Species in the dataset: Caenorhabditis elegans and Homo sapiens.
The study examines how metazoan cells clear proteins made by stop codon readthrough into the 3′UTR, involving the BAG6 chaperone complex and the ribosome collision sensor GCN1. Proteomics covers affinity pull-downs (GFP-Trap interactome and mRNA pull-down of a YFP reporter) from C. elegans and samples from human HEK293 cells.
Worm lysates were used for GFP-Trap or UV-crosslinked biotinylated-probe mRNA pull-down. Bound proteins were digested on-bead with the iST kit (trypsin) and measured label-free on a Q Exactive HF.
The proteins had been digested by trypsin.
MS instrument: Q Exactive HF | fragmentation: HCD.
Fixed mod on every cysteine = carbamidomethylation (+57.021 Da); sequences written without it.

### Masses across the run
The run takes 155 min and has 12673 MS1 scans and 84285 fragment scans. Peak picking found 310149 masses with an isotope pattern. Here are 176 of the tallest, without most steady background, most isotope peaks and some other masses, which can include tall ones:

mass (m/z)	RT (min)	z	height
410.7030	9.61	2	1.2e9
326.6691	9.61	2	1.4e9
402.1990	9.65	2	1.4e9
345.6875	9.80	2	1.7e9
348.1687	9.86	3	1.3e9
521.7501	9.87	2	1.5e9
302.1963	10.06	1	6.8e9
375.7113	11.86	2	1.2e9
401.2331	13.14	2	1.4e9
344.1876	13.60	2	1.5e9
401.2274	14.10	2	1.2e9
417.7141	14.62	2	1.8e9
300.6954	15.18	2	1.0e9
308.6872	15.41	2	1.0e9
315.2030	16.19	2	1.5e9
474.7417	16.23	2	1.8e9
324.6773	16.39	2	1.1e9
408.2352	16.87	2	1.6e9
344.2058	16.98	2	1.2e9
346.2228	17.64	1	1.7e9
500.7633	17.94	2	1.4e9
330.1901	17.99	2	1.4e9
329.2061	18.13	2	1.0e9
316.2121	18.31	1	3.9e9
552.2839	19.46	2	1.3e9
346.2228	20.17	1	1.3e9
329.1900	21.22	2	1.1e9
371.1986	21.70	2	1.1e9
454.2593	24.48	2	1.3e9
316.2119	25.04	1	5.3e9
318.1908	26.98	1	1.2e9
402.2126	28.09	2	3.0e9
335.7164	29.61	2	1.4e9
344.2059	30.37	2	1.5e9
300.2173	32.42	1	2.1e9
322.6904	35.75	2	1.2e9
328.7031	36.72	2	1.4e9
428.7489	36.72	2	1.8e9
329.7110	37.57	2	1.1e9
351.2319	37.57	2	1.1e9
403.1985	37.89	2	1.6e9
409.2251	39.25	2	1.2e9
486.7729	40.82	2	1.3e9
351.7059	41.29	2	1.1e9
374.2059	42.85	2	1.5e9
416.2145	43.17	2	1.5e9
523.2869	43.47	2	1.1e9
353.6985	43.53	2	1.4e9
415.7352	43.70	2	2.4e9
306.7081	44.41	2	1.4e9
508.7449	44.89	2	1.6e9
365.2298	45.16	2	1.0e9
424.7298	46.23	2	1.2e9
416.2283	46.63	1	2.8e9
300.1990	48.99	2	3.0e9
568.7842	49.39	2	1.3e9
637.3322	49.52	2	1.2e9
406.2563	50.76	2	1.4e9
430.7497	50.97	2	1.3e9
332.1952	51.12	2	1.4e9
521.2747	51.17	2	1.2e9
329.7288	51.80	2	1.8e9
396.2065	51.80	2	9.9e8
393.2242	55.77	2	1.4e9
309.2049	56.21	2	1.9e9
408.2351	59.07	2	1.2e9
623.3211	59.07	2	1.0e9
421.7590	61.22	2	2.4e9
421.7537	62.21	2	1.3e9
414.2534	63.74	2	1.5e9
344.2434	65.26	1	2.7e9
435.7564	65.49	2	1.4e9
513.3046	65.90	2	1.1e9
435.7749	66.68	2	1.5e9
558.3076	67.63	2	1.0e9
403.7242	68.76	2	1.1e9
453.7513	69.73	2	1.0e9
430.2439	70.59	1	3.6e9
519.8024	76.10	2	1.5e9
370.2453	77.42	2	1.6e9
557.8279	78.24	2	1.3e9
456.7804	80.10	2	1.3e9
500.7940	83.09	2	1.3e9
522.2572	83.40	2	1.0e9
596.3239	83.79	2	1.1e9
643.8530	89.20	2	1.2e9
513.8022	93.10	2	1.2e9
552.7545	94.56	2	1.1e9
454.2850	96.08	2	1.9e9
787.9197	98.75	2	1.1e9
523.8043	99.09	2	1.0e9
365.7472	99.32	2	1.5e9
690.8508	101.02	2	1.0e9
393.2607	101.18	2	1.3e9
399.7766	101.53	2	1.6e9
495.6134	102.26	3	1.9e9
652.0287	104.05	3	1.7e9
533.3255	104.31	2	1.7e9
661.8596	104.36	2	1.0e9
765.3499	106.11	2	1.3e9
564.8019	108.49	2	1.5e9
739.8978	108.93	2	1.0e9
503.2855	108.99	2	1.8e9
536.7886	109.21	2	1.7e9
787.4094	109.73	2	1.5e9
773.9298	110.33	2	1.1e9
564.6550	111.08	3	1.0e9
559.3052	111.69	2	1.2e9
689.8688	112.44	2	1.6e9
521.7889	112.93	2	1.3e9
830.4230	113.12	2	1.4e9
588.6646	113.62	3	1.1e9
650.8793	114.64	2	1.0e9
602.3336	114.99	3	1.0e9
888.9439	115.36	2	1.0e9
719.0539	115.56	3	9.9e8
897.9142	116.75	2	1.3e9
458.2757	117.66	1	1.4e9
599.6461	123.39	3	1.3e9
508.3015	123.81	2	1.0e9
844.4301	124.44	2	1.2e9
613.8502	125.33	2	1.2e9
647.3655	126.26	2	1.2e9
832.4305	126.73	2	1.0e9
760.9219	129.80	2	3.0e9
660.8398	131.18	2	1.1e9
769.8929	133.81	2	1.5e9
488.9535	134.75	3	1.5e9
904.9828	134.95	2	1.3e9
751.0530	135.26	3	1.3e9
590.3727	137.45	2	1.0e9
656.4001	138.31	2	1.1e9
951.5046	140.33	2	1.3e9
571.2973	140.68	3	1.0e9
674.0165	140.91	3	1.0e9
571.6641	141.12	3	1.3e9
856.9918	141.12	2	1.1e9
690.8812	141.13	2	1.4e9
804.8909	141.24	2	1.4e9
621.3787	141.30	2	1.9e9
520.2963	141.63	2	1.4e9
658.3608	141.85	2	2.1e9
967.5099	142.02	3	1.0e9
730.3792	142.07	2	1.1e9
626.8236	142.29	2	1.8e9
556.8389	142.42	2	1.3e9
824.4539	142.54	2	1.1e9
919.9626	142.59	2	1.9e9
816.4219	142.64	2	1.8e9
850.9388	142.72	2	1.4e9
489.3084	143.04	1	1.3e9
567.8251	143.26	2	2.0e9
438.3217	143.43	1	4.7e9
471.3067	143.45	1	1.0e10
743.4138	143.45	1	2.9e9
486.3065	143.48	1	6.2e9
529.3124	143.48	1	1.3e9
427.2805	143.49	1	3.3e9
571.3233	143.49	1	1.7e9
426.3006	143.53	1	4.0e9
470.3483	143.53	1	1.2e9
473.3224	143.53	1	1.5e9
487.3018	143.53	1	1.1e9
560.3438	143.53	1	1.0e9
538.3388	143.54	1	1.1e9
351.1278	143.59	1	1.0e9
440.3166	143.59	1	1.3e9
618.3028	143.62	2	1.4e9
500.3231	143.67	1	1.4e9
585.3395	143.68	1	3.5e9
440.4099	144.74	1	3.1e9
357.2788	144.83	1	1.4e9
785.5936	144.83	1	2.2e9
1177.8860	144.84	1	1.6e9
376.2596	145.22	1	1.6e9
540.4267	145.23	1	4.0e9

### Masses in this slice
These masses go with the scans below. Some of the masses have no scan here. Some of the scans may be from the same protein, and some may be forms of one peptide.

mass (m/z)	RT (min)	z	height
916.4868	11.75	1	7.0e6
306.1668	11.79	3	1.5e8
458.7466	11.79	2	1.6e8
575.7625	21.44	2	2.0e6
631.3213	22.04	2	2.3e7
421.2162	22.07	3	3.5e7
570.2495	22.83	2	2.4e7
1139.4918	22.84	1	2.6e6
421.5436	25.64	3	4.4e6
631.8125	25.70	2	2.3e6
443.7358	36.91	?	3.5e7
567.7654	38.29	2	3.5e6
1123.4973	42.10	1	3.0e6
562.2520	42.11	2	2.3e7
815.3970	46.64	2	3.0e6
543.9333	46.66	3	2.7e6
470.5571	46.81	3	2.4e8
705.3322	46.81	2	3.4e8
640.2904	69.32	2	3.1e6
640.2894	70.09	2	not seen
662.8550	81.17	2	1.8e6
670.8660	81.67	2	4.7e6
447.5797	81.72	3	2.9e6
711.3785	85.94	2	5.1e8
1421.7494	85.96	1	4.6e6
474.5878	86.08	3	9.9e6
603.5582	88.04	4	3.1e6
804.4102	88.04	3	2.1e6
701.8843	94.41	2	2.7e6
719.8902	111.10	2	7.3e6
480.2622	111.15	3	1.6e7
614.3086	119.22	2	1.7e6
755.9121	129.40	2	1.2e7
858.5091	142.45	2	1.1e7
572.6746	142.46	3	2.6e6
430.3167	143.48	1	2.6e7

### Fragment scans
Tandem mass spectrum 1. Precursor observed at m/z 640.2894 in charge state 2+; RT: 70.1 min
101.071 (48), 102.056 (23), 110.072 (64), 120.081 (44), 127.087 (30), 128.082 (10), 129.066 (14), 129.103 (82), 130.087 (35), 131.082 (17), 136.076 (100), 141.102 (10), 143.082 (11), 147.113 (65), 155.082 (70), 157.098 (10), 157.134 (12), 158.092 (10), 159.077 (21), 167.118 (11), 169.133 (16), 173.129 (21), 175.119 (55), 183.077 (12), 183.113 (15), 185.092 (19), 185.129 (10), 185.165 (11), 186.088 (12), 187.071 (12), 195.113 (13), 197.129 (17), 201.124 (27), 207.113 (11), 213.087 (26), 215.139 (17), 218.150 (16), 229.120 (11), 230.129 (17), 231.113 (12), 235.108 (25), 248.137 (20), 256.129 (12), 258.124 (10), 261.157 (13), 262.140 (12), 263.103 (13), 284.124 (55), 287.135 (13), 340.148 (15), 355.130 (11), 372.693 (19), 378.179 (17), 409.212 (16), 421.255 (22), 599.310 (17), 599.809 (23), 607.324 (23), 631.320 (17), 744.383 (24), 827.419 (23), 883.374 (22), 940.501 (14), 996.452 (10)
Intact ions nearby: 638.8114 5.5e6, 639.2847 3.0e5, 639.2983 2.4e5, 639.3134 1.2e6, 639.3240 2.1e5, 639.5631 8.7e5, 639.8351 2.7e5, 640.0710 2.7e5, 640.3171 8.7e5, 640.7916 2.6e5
Peak assignments: 147.113 y1 | 262.140 y2 | 409.212 y3 | 883.374 y7 | 996.452 y8 | 155.082 b2 | 284.124 b3 | 129.103 y1-H2O | 130.087 y1-NH3 | 127.087 a2 | 256.129 a3 | 102.056 imm. E | 120.081 imm. F
Candidates:
- [+26.0157]-AGELTEEDFDK (confidence 0.85)

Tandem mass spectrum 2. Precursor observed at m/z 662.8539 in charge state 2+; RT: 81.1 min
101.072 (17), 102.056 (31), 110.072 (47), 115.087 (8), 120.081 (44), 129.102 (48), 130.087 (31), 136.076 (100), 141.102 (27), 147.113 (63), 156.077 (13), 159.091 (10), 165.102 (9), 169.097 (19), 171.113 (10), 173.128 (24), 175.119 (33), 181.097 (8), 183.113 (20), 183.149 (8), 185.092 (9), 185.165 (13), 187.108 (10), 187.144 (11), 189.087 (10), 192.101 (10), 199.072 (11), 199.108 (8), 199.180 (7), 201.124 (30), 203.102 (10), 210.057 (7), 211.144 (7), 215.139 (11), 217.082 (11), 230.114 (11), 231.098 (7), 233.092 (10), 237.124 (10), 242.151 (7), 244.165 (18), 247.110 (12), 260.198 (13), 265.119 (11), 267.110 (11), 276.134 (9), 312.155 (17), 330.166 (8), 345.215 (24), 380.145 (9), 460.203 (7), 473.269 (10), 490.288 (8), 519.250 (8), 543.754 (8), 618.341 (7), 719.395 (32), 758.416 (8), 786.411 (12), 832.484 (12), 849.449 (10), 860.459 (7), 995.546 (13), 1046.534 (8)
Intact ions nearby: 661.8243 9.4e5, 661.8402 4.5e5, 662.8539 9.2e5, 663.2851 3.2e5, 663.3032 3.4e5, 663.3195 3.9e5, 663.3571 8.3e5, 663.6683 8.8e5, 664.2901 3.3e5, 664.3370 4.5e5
Peak assignments: 147.113 y1 | 260.198 y2 | 490.288 y4 | 618.341 y5 | 719.395 y6 | 832.484 y7 | 995.546 y8 | 201.124 b2 | 330.166 b3 | 129.102 y1-H2O | 130.087 y1-NH3 | 473.269 y4-NH3 | 183.113 b2-H2O | 312.155 b3-H2O | 173.128 a2 | 380.145 SEY internal | 460.203 TQTE internal | 101.072 imm. Q | 102.056 imm. E | 136.076 imm. Y
Candidates:
- LSEYITQTEIK (confidence 0.99)

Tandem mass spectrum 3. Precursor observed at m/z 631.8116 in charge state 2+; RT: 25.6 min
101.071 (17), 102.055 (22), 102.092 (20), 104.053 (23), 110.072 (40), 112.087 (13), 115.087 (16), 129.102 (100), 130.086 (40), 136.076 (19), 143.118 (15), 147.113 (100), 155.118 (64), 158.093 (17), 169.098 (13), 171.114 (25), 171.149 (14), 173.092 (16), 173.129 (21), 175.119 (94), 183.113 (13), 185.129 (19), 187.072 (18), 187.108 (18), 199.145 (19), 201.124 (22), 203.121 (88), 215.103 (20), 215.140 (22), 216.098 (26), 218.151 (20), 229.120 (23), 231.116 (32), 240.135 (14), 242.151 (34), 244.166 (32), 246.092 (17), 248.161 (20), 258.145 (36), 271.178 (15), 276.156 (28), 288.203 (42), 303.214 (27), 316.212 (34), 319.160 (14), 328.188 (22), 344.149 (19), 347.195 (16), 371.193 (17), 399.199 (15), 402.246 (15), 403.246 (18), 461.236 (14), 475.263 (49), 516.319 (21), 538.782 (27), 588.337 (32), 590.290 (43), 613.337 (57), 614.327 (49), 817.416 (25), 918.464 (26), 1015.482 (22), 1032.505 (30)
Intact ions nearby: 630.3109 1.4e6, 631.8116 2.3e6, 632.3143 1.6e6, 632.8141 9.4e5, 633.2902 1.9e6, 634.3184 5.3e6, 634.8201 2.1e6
Peak assignments: 147.113 y1 | 303.214 y2 | 475.263 y4 | 590.290 y5 | 817.416 y7 | 918.464 y8 | 1032.505 y9 | 231.116 b2 | 129.102 y1-H2O | 130.086 y1-NH3 | 1015.482 y9-NH3 | 203.121 a2 | 104.053 imm. M | 112.087 imm. R-NH3
Candidates:
- VMNTNIDGN[+0.9840]RK (confidence 0.85)
- VMNTNIDGNR[+0.9840]K (confidence 0.15)
Positional isomers that this scan does not fully resolve.

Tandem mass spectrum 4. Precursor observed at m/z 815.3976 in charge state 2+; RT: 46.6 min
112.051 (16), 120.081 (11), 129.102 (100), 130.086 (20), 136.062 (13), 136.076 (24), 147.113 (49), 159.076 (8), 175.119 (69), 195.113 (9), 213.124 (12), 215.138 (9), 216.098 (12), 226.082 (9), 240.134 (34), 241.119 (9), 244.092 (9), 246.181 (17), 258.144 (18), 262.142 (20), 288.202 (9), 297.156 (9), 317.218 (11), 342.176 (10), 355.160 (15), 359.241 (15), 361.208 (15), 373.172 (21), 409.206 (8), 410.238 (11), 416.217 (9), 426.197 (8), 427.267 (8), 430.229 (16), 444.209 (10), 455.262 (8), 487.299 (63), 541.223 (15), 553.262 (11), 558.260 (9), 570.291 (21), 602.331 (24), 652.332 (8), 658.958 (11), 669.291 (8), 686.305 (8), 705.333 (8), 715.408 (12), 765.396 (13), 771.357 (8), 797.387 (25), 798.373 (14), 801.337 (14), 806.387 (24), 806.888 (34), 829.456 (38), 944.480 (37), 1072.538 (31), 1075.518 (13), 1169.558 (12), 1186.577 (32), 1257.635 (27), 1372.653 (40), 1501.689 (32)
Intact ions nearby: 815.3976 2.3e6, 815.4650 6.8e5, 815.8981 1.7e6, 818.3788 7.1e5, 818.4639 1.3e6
Peak assignments: 175.119 y1 | 288.202 y2 | 359.241 y3 | 487.299 y4 | 602.331 y5 | 715.408 y6 | 829.456 y7 | 944.480 y8 | 1072.538 y9 | 1186.577 y10 | 1257.635 y11 | 1372.653 y12 | 1501.689 y13 | 258.144 b2 | 373.172 b3 | 444.209 b4 | 558.260 b5 | 686.305 b6 | 801.337 b7 | 1169.558 y10-NH3 | 240.134 b2-H2O | 241.119 b2-NH3 | 355.160 b3-H2O | 426.197 b4-H2O | 541.223 b5-NH3 | 669.291 b6-NH3 | 416.217 a4 | 806.387 parent-H2O 2+ | 806.888 parent-NH3 2+ | 216.098 QD-CO internal | 244.092 QD internal
Candidates:
- KEDANQDNLDQALR (confidence 0.99)

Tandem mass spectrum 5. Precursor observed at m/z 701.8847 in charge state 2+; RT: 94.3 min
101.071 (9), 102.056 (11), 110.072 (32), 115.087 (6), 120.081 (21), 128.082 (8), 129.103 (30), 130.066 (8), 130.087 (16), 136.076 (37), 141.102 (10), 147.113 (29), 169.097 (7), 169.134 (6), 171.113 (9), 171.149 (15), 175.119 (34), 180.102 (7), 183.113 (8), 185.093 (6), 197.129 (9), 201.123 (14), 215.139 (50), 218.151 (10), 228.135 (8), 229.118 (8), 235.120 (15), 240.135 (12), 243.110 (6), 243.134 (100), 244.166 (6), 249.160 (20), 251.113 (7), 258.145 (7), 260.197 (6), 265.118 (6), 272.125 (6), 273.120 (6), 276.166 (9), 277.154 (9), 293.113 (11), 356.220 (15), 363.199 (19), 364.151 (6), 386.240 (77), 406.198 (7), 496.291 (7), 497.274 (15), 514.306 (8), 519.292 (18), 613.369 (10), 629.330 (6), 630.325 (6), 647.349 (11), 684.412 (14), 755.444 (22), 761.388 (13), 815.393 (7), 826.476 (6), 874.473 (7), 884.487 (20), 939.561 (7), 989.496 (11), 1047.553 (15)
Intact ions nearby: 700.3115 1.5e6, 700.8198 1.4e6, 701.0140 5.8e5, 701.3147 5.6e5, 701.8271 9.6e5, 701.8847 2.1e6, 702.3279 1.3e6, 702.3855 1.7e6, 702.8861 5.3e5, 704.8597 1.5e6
Peak assignments: 147.113 y1 | 218.151 y2 | 386.240 y4 | 514.306 y5 | 613.369 y6 | 684.412 y7 | 755.444 y8 | 884.487 y9 | 1047.553 y10 | 243.134 b2 | 356.220 b3 | 129.103 y1-H2O | 130.087 y1-NH3 | 201.123 y2-NH3 | 497.274 y5-NH3 | 215.139 a2 | 141.102 PA-CO internal | 169.097 PA internal | 171.113 AV internal | 228.135 VQ internal | 240.135 PAA internal | 249.160 LY-CO internal | 265.118 YE-CO internal | 272.125 EAA internal | 277.154 LY internal | 293.113 YE internal | 364.151 YEA internal | 406.198 ELY internal | 101.071 imm. Q | 102.056 imm. E | 136.076 imm. Y
Candidates:
- LELYEAAVQPAAK (confidence 0.99)

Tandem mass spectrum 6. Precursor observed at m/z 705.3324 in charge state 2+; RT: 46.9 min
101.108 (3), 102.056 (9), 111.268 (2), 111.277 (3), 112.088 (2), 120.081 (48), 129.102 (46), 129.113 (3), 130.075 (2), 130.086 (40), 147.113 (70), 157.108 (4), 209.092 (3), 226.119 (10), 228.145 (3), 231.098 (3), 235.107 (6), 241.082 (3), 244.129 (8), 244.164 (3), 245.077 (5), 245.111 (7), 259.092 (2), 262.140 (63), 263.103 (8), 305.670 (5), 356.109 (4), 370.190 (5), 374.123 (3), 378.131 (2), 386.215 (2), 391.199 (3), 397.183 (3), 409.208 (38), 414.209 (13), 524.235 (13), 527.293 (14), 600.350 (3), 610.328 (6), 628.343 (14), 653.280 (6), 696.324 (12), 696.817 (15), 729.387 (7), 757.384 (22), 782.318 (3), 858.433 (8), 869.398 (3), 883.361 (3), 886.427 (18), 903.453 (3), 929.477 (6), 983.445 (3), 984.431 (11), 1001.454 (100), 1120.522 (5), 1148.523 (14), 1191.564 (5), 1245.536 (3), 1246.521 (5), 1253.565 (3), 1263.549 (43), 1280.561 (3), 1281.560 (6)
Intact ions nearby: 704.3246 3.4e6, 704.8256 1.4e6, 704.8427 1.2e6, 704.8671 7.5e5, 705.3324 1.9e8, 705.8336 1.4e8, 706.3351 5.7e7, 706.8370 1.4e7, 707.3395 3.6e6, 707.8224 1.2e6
Compared with scan 1, the neutral mass is about 130.09 Da heavier. The peaks in common include that scan's y1, y2, y3 and y7. Moved by the same mass: that scan's b3 to 414.209 (b4 here).
Peak assignments: 147.113 y1 | 262.140 y2 | 409.208 y3 | 524.235 y4 | 653.280 y5 | 782.318 y6 | 883.361 y7 | 228.145 b2 | 414.209 b4 | 527.293 b5 | 628.343 b6 | 757.384 b7 | 886.427 b8 | 1001.454 b9 | 1148.523 b10 | 1263.549 b11 | 129.102 y1-H2O | 130.086 y1-NH3 | 244.129 y2-H2O | 245.111 y2-NH3 | 391.199 y3-H2O | 397.183 b4-NH3 | 610.328 b6-H2O | 305.670 b6-H2O 2+ | 370.190 b7-H2O 2+ | 869.398 b8-NH3 | 983.445 b9-H2O | 984.431 b9-NH3 | 1245.536 b11-H2O | 1246.521 b11-NH3 | 129.113 a1 | 386.215 a4 | 600.350 a6 | 729.387 a7 | 858.433 a8 | 1120.522 a10 | 696.324 parent-H2O 2+ | 696.817 parent-NH3 2+ | 231.098 TE internal | 235.107 DF-CO internal | 241.082 EE-H2O internal | 245.077 ED internal | 259.092 EE internal | 263.103 DF internal | 378.131 DFD internal | 101.108 imm. K | 102.056 imm. E | 112.088 imm. R-NH3 | 120.081 imm. F
Candidates:
- RAGELTEEDFDK (confidence 0.99)

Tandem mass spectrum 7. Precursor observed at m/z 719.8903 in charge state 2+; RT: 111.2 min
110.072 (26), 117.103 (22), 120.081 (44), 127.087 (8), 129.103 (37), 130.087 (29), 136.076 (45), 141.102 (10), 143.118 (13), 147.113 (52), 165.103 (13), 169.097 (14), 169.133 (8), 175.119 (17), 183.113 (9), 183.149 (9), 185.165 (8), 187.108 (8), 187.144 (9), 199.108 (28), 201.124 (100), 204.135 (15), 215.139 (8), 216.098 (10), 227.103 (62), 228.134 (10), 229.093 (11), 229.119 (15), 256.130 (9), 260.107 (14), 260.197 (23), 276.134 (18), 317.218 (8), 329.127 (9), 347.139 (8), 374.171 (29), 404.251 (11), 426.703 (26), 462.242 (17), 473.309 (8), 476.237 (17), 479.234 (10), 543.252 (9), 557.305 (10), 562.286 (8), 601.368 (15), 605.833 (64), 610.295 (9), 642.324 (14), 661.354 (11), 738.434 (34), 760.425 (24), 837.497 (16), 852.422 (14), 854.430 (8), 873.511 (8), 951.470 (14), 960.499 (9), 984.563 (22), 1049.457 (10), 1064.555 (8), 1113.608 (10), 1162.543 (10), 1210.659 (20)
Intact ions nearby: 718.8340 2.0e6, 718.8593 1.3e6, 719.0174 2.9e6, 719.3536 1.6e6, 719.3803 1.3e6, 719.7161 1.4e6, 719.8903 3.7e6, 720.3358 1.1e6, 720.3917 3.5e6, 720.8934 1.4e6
Peak assignments: 147.113 y1 | 260.197 y2 | 473.309 y4 | 601.368 y5 | 837.497 y7 | 984.563 y8 | 1113.608 y9 | 557.305 y9 2+ | 1210.659 y10 | 605.833 y10 2+ | 229.119 b2 | 129.103 y1-H2O | 130.087 y1-NH3 | 201.124 a2 | 199.108 PE-CO internal | 227.103 PE internal | 374.171 PEF internal | 479.234 VHQN internal | 610.295 PEFVH internal | 110.072 imm. H | 120.081 imm. F
Candidates:
- DLPEFVHQNVLK (confidence 0.99)

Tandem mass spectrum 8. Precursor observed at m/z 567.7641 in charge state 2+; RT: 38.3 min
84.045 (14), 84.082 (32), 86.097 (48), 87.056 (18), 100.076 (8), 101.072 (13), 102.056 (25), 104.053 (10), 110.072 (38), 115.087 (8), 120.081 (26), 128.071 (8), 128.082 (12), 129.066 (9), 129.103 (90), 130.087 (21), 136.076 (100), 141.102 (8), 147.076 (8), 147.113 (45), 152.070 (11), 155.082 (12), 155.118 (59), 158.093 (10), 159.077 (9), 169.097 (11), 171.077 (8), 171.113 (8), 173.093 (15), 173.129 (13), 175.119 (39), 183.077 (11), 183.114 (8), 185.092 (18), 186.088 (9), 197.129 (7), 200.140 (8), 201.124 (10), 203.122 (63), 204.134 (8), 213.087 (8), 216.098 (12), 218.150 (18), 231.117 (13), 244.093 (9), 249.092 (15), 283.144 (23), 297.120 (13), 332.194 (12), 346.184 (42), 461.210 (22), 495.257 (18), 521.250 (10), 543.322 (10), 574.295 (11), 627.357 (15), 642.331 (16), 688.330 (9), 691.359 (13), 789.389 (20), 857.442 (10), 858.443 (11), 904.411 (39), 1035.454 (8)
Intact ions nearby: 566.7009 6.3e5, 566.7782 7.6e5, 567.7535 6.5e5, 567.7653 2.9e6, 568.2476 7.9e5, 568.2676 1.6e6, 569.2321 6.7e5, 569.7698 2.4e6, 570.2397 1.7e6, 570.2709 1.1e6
Compared with scan 3, the neutral mass is about 128.10 Da lighter. Recurring here: that scan's b2. Shifted by that mass: that scan's y2 to 175.119 (y1 here), y9 to 904.411 (y8 here).
Peak assignments: 175.119 y1 | 346.184 y3 | 461.210 y4 | 574.295 y5 | 789.389 y7 | 904.411 y8 | 1035.454 y9 | 231.117 b2 | 158.093 y1-NH3 | 203.122 a2 | 86.097 imm. L/I | 87.056 imm. N | 104.053 imm. M
Candidates:
- VMN[+0.9840]TNIDGNR (confidence 0.99)

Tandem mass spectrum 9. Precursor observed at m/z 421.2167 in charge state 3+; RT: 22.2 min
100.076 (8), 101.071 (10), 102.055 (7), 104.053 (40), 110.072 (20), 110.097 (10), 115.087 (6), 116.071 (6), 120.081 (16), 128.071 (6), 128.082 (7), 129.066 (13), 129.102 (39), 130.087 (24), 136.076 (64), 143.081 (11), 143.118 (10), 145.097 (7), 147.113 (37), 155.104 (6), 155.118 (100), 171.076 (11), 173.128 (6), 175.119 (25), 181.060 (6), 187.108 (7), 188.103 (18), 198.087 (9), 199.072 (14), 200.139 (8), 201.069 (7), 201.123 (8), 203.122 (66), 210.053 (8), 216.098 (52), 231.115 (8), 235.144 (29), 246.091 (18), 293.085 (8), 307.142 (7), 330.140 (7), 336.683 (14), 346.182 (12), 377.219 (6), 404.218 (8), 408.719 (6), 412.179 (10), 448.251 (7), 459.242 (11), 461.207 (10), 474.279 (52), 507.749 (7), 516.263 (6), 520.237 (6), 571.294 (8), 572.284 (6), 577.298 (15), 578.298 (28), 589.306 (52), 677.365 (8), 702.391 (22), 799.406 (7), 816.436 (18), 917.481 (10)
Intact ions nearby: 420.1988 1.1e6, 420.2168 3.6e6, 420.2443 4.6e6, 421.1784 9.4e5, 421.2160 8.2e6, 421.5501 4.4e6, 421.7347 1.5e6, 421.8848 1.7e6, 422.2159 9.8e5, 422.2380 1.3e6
Compared with scan 3, this peptide measures about 0.98 Da lighter. Recurring here: scan 3's b2 and y1. Shifted by that mass: that scan's y4 to 474.279, y5 to 589.306, y7 to 816.436, y8 to 917.481.
Peak assignments: 147.113 y1 | 474.279 y4 | 589.306 y5 | 702.391 y6 | 816.436 y7 | 408.719 y7 2+ | 917.481 y8 | 459.242 y8 2+ | 516.263 y9 2+ | 231.115 b2 | 129.102 y1-H2O | 130.087 y1-NH3 | 571.294 y5-H2O | 572.284 y5-NH3 | 799.406 y7-NH3 | 507.749 y9-NH3 2+ | 203.122 a2 | 330.140 NTN internal | 104.053 imm. M
Candidates:
- VMNTNIDGNRK (confidence 0.99)

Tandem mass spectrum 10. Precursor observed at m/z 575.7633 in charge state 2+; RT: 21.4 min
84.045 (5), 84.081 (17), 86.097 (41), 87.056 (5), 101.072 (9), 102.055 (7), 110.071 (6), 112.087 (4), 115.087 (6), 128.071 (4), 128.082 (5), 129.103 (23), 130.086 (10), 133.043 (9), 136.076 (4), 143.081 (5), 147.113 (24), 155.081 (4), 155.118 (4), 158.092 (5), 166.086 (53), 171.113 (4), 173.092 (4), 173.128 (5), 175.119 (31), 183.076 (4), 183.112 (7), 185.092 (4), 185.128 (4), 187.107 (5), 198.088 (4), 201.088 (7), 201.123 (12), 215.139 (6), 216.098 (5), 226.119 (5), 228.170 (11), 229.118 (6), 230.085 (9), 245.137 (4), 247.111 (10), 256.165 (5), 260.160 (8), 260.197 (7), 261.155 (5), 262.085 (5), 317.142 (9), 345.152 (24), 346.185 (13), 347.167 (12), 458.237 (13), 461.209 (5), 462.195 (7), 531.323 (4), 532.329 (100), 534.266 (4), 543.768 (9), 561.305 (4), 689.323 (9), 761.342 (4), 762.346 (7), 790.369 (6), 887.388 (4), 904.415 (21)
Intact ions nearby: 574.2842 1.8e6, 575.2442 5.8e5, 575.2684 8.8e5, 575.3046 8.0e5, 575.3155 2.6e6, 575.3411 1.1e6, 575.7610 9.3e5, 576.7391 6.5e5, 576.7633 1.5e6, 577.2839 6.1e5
Relative to scan 8, the neutral mass is about 16.00 Da heavier. The peaks in common include that scan's y1, y3, y4 and y8. Shifted by that mass: scan 8's b2 to 247.111.
Peak assignments: 175.119 y1 | 346.185 y3 | 461.209 y4 | 689.323 y6 | 790.369 y7 | 904.415 y8 | 247.111 b2 | 462.195 b4 | 158.092 y1-NH3 | 887.388 y8-NH3 | 183.112 b2-CH4SO | 86.097 imm. L/I | 87.056 imm. N | 112.087 imm. R-NH3
Candidates:
- VM[+15.9949]NTN[+0.9840]IDGNR (confidence 0.70)
- VM[+15.9949]NTNIDGN[+0.9840]R (confidence 0.30)
Positional isomers that this scan does not fully resolve.

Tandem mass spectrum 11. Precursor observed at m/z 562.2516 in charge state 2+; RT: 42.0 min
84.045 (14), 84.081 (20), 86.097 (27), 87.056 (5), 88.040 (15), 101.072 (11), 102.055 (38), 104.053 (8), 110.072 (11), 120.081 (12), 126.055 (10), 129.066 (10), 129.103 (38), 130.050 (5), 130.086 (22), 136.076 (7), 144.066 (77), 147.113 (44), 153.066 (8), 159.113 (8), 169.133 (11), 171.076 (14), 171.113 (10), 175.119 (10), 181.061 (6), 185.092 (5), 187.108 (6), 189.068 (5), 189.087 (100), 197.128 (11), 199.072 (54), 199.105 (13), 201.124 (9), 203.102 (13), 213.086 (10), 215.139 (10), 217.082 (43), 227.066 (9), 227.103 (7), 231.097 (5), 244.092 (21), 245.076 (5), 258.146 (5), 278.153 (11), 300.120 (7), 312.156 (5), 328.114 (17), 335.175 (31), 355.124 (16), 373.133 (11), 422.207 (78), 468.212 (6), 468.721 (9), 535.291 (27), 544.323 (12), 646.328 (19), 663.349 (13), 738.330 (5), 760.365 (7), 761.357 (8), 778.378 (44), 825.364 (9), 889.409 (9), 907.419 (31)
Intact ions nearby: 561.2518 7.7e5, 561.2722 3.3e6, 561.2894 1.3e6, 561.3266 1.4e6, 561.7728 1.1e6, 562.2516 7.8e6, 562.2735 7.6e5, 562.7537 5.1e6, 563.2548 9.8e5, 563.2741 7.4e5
Peak assignments: 147.113 y1 | 278.153 y2 | 335.175 y3 | 422.207 y4 | 535.291 y5 | 663.349 y6 | 778.378 y7 | 907.419 y8 | 217.082 b2 | 129.103 y1-H2O | 130.086 y1-NH3 | 646.328 y6-NH3 | 760.365 y7-H2O | 761.357 y7-NH3 | 889.409 y8-H2O | 199.072 b2-H2O | 328.114 b3-H2O | 88.040 a1 | 189.087 a2 | 189.068 GM internal | 201.124 IS internal | 203.102 TE-CO internal | 213.086 TE-H2O internal | 227.066 ED-H2O internal | 231.097 TE internal | 244.092 DQ internal | 245.076 ED internal | 258.146 ISG internal | 355.124 EDQ-H2O internal | 373.133 EDQ internal | 84.045 imm. E-H2O | 84.081 imm. K-NH3 | 86.097 imm. L/I | 101.072 imm. Q | 102.055 imm. E | 104.053 imm. M
Candidates:
- DTEDQISGMK (confidence 0.99)

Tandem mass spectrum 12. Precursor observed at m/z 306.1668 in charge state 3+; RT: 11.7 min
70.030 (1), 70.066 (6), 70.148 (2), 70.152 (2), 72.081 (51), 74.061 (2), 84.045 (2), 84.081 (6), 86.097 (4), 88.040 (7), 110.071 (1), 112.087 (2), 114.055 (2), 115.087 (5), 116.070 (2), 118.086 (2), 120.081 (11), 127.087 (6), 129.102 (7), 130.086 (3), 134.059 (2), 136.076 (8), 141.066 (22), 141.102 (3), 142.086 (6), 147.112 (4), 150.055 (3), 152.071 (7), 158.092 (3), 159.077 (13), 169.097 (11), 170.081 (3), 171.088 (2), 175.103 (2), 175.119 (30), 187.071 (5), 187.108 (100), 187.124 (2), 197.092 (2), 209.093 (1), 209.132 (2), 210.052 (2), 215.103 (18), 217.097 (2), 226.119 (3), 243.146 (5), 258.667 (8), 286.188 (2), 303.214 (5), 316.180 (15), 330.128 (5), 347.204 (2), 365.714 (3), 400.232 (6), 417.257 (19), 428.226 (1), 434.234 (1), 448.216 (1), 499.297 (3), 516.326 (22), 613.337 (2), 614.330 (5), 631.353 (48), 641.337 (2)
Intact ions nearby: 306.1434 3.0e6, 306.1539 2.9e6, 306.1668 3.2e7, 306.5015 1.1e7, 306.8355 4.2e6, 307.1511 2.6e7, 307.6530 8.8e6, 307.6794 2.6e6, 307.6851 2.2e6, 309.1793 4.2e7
Peak assignments: 175.119 y1 | 303.214 y2 | 417.257 y3 | 209.132 y3 2+ | 516.326 y4 | 258.667 y4 2+ | 631.353 y5 | 316.180 y5 2+ | 365.714 y6 2+ | 187.071 b2 | 158.092 y1-NH3 | 286.188 y2-NH3 | 400.232 y3-NH3 | 499.297 y4-NH3 | 613.337 y5-H2O | 614.330 y5-NH3 | 159.077 a2 | 187.108 DV-CO internal | 215.103 DV internal | 243.146 NK internal | 330.128 DVD internal | 72.081 imm. V | 84.081 imm. K-NH3 | 88.040 imm. D | 112.087 imm. R-NH3
Candidates:
- ADVDVNKR (confidence 0.99)

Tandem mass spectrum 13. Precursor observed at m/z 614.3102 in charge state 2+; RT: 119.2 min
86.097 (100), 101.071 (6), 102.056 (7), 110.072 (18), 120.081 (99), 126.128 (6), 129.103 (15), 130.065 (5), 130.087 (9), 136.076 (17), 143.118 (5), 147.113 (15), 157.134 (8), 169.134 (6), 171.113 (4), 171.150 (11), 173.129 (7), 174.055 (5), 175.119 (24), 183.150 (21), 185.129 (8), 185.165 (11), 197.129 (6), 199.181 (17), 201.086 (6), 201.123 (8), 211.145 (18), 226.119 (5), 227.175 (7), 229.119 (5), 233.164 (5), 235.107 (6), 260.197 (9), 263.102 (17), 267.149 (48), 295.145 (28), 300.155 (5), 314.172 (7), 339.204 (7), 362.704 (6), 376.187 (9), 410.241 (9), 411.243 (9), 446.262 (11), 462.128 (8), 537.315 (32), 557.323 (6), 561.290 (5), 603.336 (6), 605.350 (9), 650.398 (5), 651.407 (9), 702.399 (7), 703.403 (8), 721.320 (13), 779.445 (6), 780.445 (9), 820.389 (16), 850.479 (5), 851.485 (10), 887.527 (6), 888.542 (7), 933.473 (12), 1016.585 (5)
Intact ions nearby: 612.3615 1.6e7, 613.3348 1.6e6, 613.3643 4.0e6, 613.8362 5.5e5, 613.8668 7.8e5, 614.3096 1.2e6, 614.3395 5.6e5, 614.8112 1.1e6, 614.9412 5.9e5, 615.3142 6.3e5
Peak assignments: 147.113 y1 | 260.197 y2 | 446.262 y4 | 561.290 y5 | 721.320 y6 | 820.389 y7 | 933.473 y8 | 295.145 b2 | 129.103 y1-H2O | 130.087 y1-NH3 | 267.149 a2 | 300.155 GEL internal | 462.128 CDGE internal | 86.097 imm. L/I | 102.056 imm. E | 120.081 imm. F
Candidates:
- FFIVCDGELK (confidence 0.99)

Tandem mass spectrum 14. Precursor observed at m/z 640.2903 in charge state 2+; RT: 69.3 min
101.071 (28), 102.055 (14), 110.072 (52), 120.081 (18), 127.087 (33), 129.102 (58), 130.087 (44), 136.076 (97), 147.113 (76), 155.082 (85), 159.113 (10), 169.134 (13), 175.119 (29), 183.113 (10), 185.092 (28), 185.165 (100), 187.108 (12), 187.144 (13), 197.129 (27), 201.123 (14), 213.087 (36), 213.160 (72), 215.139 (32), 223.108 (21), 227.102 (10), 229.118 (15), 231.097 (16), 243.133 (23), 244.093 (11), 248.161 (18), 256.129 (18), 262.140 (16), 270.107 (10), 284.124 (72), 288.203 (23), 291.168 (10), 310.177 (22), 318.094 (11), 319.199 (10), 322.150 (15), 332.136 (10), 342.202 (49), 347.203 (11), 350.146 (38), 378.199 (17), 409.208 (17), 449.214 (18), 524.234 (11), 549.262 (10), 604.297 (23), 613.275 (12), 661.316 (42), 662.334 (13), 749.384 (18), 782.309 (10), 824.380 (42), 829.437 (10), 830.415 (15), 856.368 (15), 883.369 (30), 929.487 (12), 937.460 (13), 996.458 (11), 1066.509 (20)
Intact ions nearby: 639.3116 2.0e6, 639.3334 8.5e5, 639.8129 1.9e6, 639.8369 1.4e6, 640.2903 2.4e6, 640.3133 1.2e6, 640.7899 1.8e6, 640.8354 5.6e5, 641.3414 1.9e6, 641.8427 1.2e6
Same precursor as scan 1. The peaks in common include that scan's b2, b3, y1, y2, y3, y7 and y8.
Peak assignments: 147.113 y1 | 262.140 y2 | 409.208 y3 | 524.234 y4 | 883.369 y7 | 996.458 y8 | 155.082 b2 | 284.124 b3 | 129.102 y1-H2O | 130.087 y1-NH3 | 127.087 a2 | 256.129 a3 | 102.055 imm. E | 120.081 imm. F
Candidates:
- [+26.0157]-AGELTEEDFDK (confidence 0.85)

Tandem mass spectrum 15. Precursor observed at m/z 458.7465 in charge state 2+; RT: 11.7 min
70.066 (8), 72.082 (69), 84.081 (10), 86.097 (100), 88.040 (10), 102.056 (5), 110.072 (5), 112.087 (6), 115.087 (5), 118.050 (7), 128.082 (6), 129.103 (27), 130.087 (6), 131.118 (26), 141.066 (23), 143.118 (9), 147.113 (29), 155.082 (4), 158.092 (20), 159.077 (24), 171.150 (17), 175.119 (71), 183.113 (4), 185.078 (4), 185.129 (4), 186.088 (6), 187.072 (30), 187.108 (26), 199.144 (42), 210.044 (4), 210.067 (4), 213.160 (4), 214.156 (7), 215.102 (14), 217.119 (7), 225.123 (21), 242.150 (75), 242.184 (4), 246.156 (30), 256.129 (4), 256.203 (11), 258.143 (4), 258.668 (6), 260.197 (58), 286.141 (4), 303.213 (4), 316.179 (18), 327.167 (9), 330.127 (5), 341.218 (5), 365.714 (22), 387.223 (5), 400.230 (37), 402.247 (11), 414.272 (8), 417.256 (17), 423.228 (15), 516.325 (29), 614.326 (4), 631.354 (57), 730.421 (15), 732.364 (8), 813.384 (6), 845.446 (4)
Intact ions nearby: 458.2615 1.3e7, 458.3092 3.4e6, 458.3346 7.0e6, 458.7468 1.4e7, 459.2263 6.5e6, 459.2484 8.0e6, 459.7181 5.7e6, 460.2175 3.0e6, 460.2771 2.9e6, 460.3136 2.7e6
Same neutral mass as scan 12, at another charge and at about the same time. Shared peaks include scan 12's y1, y2, y3, y4, y4 2+, y5, y5 2+ and y6 2+.
Peak assignments: 175.119 y1 | 303.213 y2 | 417.256 y3 | 516.325 y4 | 258.668 y4 2+ | 631.354 y5 | 316.179 y5 2+ | 730.421 y6 | 365.714 y6 2+ | 845.446 y7 | 423.228 y7 2+ | 187.072 b2 | 286.141 b3 | 158.092 y1-NH3 | 400.230 y3-NH3 | 614.326 y5-NH3 | 159.077 a2 | 258.143 a3 | 330.127 DVD internal | 72.082 imm. V | 84.081 imm. K-NH3 | 88.040 imm. D | 112.087 imm. R-NH3
Candidates:
- ADVDVNKR (confidence 0.99)

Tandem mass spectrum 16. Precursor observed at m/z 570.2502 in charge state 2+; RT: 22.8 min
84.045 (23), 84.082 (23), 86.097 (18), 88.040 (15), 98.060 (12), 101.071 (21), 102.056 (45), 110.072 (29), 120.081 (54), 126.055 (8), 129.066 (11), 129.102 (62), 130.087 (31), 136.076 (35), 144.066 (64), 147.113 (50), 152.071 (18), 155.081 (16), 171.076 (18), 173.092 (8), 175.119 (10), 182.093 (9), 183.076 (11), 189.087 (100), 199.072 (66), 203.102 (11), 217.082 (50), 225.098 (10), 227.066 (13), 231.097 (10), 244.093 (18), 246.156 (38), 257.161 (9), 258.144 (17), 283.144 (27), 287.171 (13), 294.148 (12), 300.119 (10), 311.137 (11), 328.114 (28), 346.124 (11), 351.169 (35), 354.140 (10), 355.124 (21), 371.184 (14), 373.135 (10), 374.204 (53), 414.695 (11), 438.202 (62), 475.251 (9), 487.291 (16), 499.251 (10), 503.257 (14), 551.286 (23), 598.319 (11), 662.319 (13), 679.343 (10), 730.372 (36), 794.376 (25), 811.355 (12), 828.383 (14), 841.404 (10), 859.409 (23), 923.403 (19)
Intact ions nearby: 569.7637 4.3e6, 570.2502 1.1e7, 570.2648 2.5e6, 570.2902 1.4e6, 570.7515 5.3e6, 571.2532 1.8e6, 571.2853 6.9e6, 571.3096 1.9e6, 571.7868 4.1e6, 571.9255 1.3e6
Against scan 11, the neutral mass is about 16.00 Da heavier. Recurring here: that scan's b2 and y1. Moved by the same mass: scan 11's y2 to 294.148, y3 to 351.169, y4 to 438.202, y5 to 551.286, y6 to 679.343.
Peak assignments: 147.113 y1 | 294.148 y2 | 351.169 y3 | 438.202 y4 | 551.286 y5 | 679.343 y6 | 794.376 y7 | 217.082 b2 | 346.124 b3 | 129.102 y1-H2O | 130.087 y1-NH3 | 287.171 y3-CH4SO | 374.204 y4-CH4SO | 487.291 y5-CH4SO | 662.319 y6-NH3 | 730.372 y7-CH4SO | 199.072 b2-H2O | 328.114 b3-H2O | 88.040 a1 | 189.087 a2 | 258.144 ISG internal | 355.124 EDQ-H2O internal | 373.135 EDQ internal | 84.045 imm. E-H2O | 84.082 imm. K-NH3 | 86.097 imm. L/I | 101.071 imm. Q | 102.056 imm. E
Candidates:
- DTEDQISGM[+15.9949]K (confidence 0.99)

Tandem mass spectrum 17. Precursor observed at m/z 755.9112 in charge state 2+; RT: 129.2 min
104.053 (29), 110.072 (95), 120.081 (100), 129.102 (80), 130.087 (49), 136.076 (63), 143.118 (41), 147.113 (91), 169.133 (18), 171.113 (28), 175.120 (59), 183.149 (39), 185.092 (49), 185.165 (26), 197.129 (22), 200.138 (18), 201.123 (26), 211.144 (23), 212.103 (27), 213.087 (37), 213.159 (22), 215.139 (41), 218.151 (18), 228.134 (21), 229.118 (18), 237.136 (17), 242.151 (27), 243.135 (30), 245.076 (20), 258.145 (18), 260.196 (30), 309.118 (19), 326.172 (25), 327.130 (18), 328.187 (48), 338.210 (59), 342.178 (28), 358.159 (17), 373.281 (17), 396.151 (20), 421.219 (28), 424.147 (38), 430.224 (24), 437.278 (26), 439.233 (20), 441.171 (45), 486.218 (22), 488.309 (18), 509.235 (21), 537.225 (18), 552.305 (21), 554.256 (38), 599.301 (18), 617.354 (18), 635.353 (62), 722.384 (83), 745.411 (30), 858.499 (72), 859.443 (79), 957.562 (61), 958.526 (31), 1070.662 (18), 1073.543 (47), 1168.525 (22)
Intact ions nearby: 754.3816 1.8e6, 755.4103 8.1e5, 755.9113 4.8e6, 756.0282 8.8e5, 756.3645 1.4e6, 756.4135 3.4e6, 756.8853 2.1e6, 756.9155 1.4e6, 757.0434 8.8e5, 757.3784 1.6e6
Peak assignments: 147.113 y1 | 260.196 y2 | 373.281 y3 | 488.309 y4 | 617.354 y5 | 745.411 y6 | 858.499 y7 | 957.562 y8 | 213.087 b2 | 327.130 b3 | 441.171 b4 | 554.256 b5 | 129.102 y1-H2O | 130.087 y1-NH3 | 309.118 b3-H2O | 424.147 b4-NH3 | 537.225 b5-NH3 | 185.092 a2 | 342.178 NNL internal | 358.159 EDL internal | 439.233 PNNL internal | 486.218 IQED internal
Candidates:
- DPNNLVIQEDLLK (confidence 0.99)

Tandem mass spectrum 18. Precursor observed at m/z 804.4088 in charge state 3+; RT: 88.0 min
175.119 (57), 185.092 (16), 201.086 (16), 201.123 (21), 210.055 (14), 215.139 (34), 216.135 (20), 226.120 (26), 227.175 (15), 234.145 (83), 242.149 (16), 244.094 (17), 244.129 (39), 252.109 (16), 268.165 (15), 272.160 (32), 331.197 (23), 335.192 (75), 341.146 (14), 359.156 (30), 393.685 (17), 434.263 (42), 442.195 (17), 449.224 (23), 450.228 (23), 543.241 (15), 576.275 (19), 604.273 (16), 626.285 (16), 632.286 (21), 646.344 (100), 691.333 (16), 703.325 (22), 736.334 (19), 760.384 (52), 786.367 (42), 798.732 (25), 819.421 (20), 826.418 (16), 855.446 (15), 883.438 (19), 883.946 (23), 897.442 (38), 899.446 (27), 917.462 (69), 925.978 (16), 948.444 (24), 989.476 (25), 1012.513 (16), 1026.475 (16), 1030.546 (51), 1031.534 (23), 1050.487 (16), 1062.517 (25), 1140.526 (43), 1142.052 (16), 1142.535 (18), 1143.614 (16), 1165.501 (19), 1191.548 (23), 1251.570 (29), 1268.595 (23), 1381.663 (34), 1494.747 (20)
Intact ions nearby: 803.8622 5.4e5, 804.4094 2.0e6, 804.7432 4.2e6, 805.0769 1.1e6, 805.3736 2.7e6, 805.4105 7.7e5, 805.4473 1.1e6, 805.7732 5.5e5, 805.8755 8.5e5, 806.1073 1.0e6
Peak assignments: 234.145 y2 | 335.192 y3 | 434.263 y4 | 646.344 y6 | 760.384 y7 | 897.442 y8 | 449.224 y8 2+ | 1026.475 y9 | 1140.526 y10 | 1268.595 y11 | 1381.663 y12 | 691.333 y12 2+ | 1494.747 y13 | 925.978 y17 2+ | 1142.052 y21 2+ | 244.129 b2 | 359.156 b3 | 632.286 b6 | 703.325 b7 | 917.462 b9 | 1030.546 b10 | 1143.614 b11 | 826.418 b15 2+ | 883.438 b16 2+ | 989.476 b18 2+ | 1251.570 y11-NH3 | 626.285 y11-NH3 2+ | 226.120 b2-H2O | 341.146 b3-H2O | 442.195 b4-H2O | 543.241 b5-H2O | 786.367 b8-H2O | 393.685 b8-H2O 2+ | 899.446 b9-H2O | 450.228 b9-H2O 2+ | 1012.513 b10-H2O | 216.135 a2 | 798.732 parent-NH3 3+ | 201.123 VT internal | 215.139 TL internal | 227.175 LL internal | 242.149 LQ internal | 244.094 NE internal | 252.109 HN internal | 883.946 b16 2+ iso1
Candidates:
- KDDTTAATLLLQNEHNPDVTSK (confidence 0.99)

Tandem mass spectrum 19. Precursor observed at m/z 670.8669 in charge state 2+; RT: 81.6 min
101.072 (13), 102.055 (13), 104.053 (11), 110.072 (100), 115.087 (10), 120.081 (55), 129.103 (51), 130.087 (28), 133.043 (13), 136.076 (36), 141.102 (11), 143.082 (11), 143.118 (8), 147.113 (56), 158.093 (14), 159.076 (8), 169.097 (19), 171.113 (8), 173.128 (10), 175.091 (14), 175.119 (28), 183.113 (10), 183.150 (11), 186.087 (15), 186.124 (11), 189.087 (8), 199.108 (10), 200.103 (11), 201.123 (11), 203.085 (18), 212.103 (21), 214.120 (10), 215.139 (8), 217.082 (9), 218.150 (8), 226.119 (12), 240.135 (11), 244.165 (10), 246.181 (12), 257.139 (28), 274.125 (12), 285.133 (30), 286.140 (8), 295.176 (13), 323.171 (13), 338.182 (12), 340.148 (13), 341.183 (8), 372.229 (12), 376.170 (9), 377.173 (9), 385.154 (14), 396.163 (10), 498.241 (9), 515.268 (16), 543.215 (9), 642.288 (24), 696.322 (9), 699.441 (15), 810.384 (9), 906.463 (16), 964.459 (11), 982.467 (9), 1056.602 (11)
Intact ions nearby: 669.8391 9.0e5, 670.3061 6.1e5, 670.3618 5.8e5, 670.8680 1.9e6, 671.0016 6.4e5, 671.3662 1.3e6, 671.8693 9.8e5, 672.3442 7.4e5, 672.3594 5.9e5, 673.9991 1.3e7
Peak assignments: 147.113 y1 | 246.181 y2 | 699.441 y7 | 1056.602 y10 | 285.133 b2 | 543.215 b4 | 642.288 b5 | 810.384 b7 | 982.467 b9 | 129.103 y1-H2O | 130.087 y1-NH3 | 396.163 b3-H2O | 964.459 b9-H2O | 257.139 a2 | 240.135 PAA internal | 341.183 PAAT internal | 102.055 imm. E | 110.072 imm. H | 120.081 imm. F
Candidates:
- HFEEVPAATLVK (confidence 0.99)

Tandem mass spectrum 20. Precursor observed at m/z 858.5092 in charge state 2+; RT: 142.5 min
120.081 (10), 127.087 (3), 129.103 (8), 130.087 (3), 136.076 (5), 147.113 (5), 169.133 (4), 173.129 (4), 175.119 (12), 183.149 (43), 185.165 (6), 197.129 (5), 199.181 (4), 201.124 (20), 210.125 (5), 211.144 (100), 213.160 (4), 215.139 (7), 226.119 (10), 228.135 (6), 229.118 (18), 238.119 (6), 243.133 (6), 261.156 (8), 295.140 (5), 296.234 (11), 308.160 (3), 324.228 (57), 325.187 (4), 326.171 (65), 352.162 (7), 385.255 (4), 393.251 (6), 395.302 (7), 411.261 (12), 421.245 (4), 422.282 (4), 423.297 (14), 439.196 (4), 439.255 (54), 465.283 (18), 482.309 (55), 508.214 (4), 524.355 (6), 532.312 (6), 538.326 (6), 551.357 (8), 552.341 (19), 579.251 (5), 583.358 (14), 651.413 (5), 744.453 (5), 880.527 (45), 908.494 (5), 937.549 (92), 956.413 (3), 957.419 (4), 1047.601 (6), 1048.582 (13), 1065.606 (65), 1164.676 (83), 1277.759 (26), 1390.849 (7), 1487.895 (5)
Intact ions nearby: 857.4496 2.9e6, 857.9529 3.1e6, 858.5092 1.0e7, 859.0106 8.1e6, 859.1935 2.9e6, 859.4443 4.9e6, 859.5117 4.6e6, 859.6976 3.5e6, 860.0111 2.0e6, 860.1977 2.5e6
Peak assignments: 175.119 y1 | 385.255 y3 | 482.309 y4 | 583.358 y5 | 880.527 y8 | 937.549 y9 | 1065.606 y10 | 1164.676 y11 | 1277.759 y12 | 1390.849 y13 | 1487.895 y14 | 744.453 y14 2+ | 229.118 b2 | 326.171 b3 | 439.255 b4 | 552.341 b5 | 651.413 b6 | 465.283 y4-NH3 | 1047.601 y10-H2O | 1048.582 y10-NH3 | 308.160 b3-H2O | 421.245 b4-H2O | 201.124 a2 | 411.261 a4 | 183.149 LP-CO internal | 185.165 IV-CO internal | 197.129 LT-H2O internal | 211.144 LP internal | 213.160 IV internal | 215.139 LT internal | 228.135 VQ internal | 324.228 LPL internal | 423.297 PLIV internal | 551.357 PLIVQ internal
Candidates:
- DLPLIVQGPSLTPPIR (confidence 0.99)

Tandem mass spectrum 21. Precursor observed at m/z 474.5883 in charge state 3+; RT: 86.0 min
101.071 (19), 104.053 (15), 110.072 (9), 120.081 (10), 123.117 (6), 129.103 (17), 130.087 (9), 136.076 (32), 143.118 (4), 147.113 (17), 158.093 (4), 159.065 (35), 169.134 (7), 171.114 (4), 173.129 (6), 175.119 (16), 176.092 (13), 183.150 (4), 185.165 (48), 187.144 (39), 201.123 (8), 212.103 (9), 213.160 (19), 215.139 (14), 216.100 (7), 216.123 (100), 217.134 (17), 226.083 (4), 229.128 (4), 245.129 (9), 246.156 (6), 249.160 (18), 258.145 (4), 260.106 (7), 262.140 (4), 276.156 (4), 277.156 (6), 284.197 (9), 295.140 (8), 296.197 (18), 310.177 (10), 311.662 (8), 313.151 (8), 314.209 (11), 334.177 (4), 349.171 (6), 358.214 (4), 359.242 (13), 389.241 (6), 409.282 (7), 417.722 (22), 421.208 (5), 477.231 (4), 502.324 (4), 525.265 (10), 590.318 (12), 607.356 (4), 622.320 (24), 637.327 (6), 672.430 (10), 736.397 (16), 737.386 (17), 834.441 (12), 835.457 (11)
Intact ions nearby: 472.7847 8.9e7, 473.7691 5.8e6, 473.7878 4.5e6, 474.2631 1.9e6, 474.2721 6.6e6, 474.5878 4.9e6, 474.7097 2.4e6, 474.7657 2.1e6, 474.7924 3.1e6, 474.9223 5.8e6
Peak assignments: 147.113 y1 | 310.177 y2 | 525.265 y4 | 622.320 y5 | 311.662 y5 2+ | 213.160 b2 | 314.209 b3 | 129.103 y1-H2O | 130.087 y1-NH3 | 421.208 y3-NH3 | 296.197 b3-H2O | 409.282 b4-H2O | 185.165 a2 | 295.140 PSQ-H2O internal | 313.151 PSQ internal | 101.071 imm. Q | 104.053 imm. M | 136.076 imm. Y
Candidates:
- IVTIMQNPSQYK (confidence 0.99)

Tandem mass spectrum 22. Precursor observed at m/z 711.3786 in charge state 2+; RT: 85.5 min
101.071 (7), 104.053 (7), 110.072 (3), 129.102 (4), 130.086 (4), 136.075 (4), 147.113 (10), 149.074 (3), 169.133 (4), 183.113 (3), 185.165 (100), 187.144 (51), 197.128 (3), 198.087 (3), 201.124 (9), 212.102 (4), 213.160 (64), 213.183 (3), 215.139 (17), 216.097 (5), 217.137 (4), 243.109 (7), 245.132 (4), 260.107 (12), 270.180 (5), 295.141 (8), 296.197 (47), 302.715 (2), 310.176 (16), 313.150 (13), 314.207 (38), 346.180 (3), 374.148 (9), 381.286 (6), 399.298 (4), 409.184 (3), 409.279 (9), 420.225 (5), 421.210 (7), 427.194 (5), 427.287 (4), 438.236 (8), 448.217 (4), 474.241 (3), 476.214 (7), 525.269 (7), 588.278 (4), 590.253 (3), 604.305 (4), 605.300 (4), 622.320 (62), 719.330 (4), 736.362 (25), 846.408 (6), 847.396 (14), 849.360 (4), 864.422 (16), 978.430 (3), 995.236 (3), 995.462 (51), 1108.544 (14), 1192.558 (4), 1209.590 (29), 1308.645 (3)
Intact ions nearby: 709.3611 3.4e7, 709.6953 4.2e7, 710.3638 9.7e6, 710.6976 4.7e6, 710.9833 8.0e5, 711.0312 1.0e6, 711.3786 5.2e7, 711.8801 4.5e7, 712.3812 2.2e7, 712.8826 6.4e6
The same neutral mass as scan 21, in a different charge state. Shared peaks include scan 21's b2, b3, y1, y2, y4 and y5.
Peak assignments: 147.113 y1 | 310.176 y2 | 438.236 y3 | 525.269 y4 | 622.320 y5 | 736.362 y6 | 864.422 y7 | 995.462 y8 | 1108.544 y9 | 1209.590 y10 | 605.300 y10 2+ | 213.160 b2 | 314.207 b3 | 427.287 b4 | 129.102 y1-H2O | 130.086 y1-NH3 | 420.225 y3-H2O | 421.210 y3-NH3 | 604.305 y5-H2O | 719.330 y6-NH3 | 846.408 y7-H2O | 847.396 y7-NH3 | 978.430 y8-NH3 | 1192.558 y10-NH3 | 296.197 b3-H2O | 409.279 b4-H2O | 185.165 a2 | 399.298 a4 | 183.113 VT-H2O internal | 187.144 TI-CO internal | 197.128 TI-H2O internal | 198.087 SQ-H2O internal | 201.124 VT internal | 212.102 NP internal | 215.139 TI internal | 216.097 SQ internal | 217.137 IM-CO internal | 243.109 QN internal | 245.132 IM internal | 260.107 MQ internal | 295.141 PSQ-H2O internal | 313.150 PSQ internal | 346.180 TIM internal | 374.148 MQN internal | 427.194 QNPS internal | 474.241 TIMQ internal | 476.214 PSQY internal | 101.071 imm. Q | 104.053 imm. M | 136.075 imm. Y
Candidates:
- IVTIMQNPSQYK (confidence 0.99)

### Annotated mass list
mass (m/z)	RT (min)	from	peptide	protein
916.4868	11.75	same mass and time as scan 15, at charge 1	ADVDVNKR	rps-18
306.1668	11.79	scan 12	ADVDVNKR	rps-18
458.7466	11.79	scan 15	ADVDVNKR	rps-18
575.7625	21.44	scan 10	VM[+15.9949]NTN[+0.9840]IDGNR (site uncertain)	rps-18
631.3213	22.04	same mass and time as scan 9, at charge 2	VMNTNIDGNRK	rps-18
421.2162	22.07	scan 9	VMNTNIDGNRK	rps-18
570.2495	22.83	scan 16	DTEDQISGM[+15.9949]K	vha-10
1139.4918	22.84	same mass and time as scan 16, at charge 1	DTEDQISGM[+15.9949]K	vha-10
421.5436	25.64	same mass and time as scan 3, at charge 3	VMNTNIDGN[+0.9840]RK (site uncertain)	rps-18
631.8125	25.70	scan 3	VMNTNIDGN[+0.9840]RK (site uncertain)	rps-18
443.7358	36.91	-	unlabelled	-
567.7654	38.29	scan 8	VMN[+0.9840]TNIDGNR	rps-18
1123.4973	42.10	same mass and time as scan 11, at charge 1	DTEDQISGMK	vha-10
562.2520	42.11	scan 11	DTEDQISGMK	vha-10
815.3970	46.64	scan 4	KEDANQDNLDQALR	unc-44
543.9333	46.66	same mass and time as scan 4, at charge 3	KEDANQDNLDQALR	unc-44
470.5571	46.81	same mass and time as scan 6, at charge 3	RAGELTEEDFDK	rps-18
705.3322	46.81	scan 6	RAGELTEEDFDK	rps-18
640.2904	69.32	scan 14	[+26.0157]-AGELTEEDFDK	rps-18
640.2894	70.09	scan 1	[+26.0157]-AGELTEEDFDK	rps-18
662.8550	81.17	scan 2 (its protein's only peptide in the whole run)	LSEYITQTEIK	rpc-1 (rests on one peptide)
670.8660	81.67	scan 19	HFEEVPAATLVK	unc-44
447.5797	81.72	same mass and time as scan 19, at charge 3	HFEEVPAATLVK	unc-44
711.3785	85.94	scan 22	IVTIMQNPSQYK	rps-18
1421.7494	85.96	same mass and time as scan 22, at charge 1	IVTIMQNPSQYK	rps-18
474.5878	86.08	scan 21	IVTIMQNPSQYK	rps-18
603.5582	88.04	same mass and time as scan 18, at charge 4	KDDTTAATLLLQNEHNPDVTSK	unc-44
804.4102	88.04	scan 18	KDDTTAATLLLQNEHNPDVTSK	unc-44
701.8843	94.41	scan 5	LELYEAAVQPAAK	mrpl-40
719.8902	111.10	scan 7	DLPEFVHQNVLK	unc-44
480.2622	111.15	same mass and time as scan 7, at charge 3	DLPEFVHQNVLK	unc-44
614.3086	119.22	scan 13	FFIVCDGELK	C05D9.3
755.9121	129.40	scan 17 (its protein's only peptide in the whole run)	DPNNLVIQEDLLK	ttc-17 (rests on one peptide)
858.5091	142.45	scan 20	DLPLIVQGPSLTPPIR	mrpl-40
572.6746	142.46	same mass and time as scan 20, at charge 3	DLPLIVQGPSLTPPIR	mrpl-40
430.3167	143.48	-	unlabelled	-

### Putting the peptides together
- Scans 1, 3, 6, 8, 9, 10, 12, 14, 15, 21 and 22: 6 peptides of Small ribosomal subunit protein uS13 (rps-18, O18240). These scans cover residues 15-25 and 48-78 of its 154 residues.
- Scans 4, 7, 18 and 19: 4 peptides of AO13 ankyrin (unc-44, Q17343). These scans cover residues 204-225, 1501-1512, 1556-1569 and 1606-1617 of its 6994 residues.
- Scans 5 and 20: 2 peptides of Large ribosomal subunit protein mL40 (mrpl-40, Q9TZ90). These scans cover residues 143-171 of its 189 residues.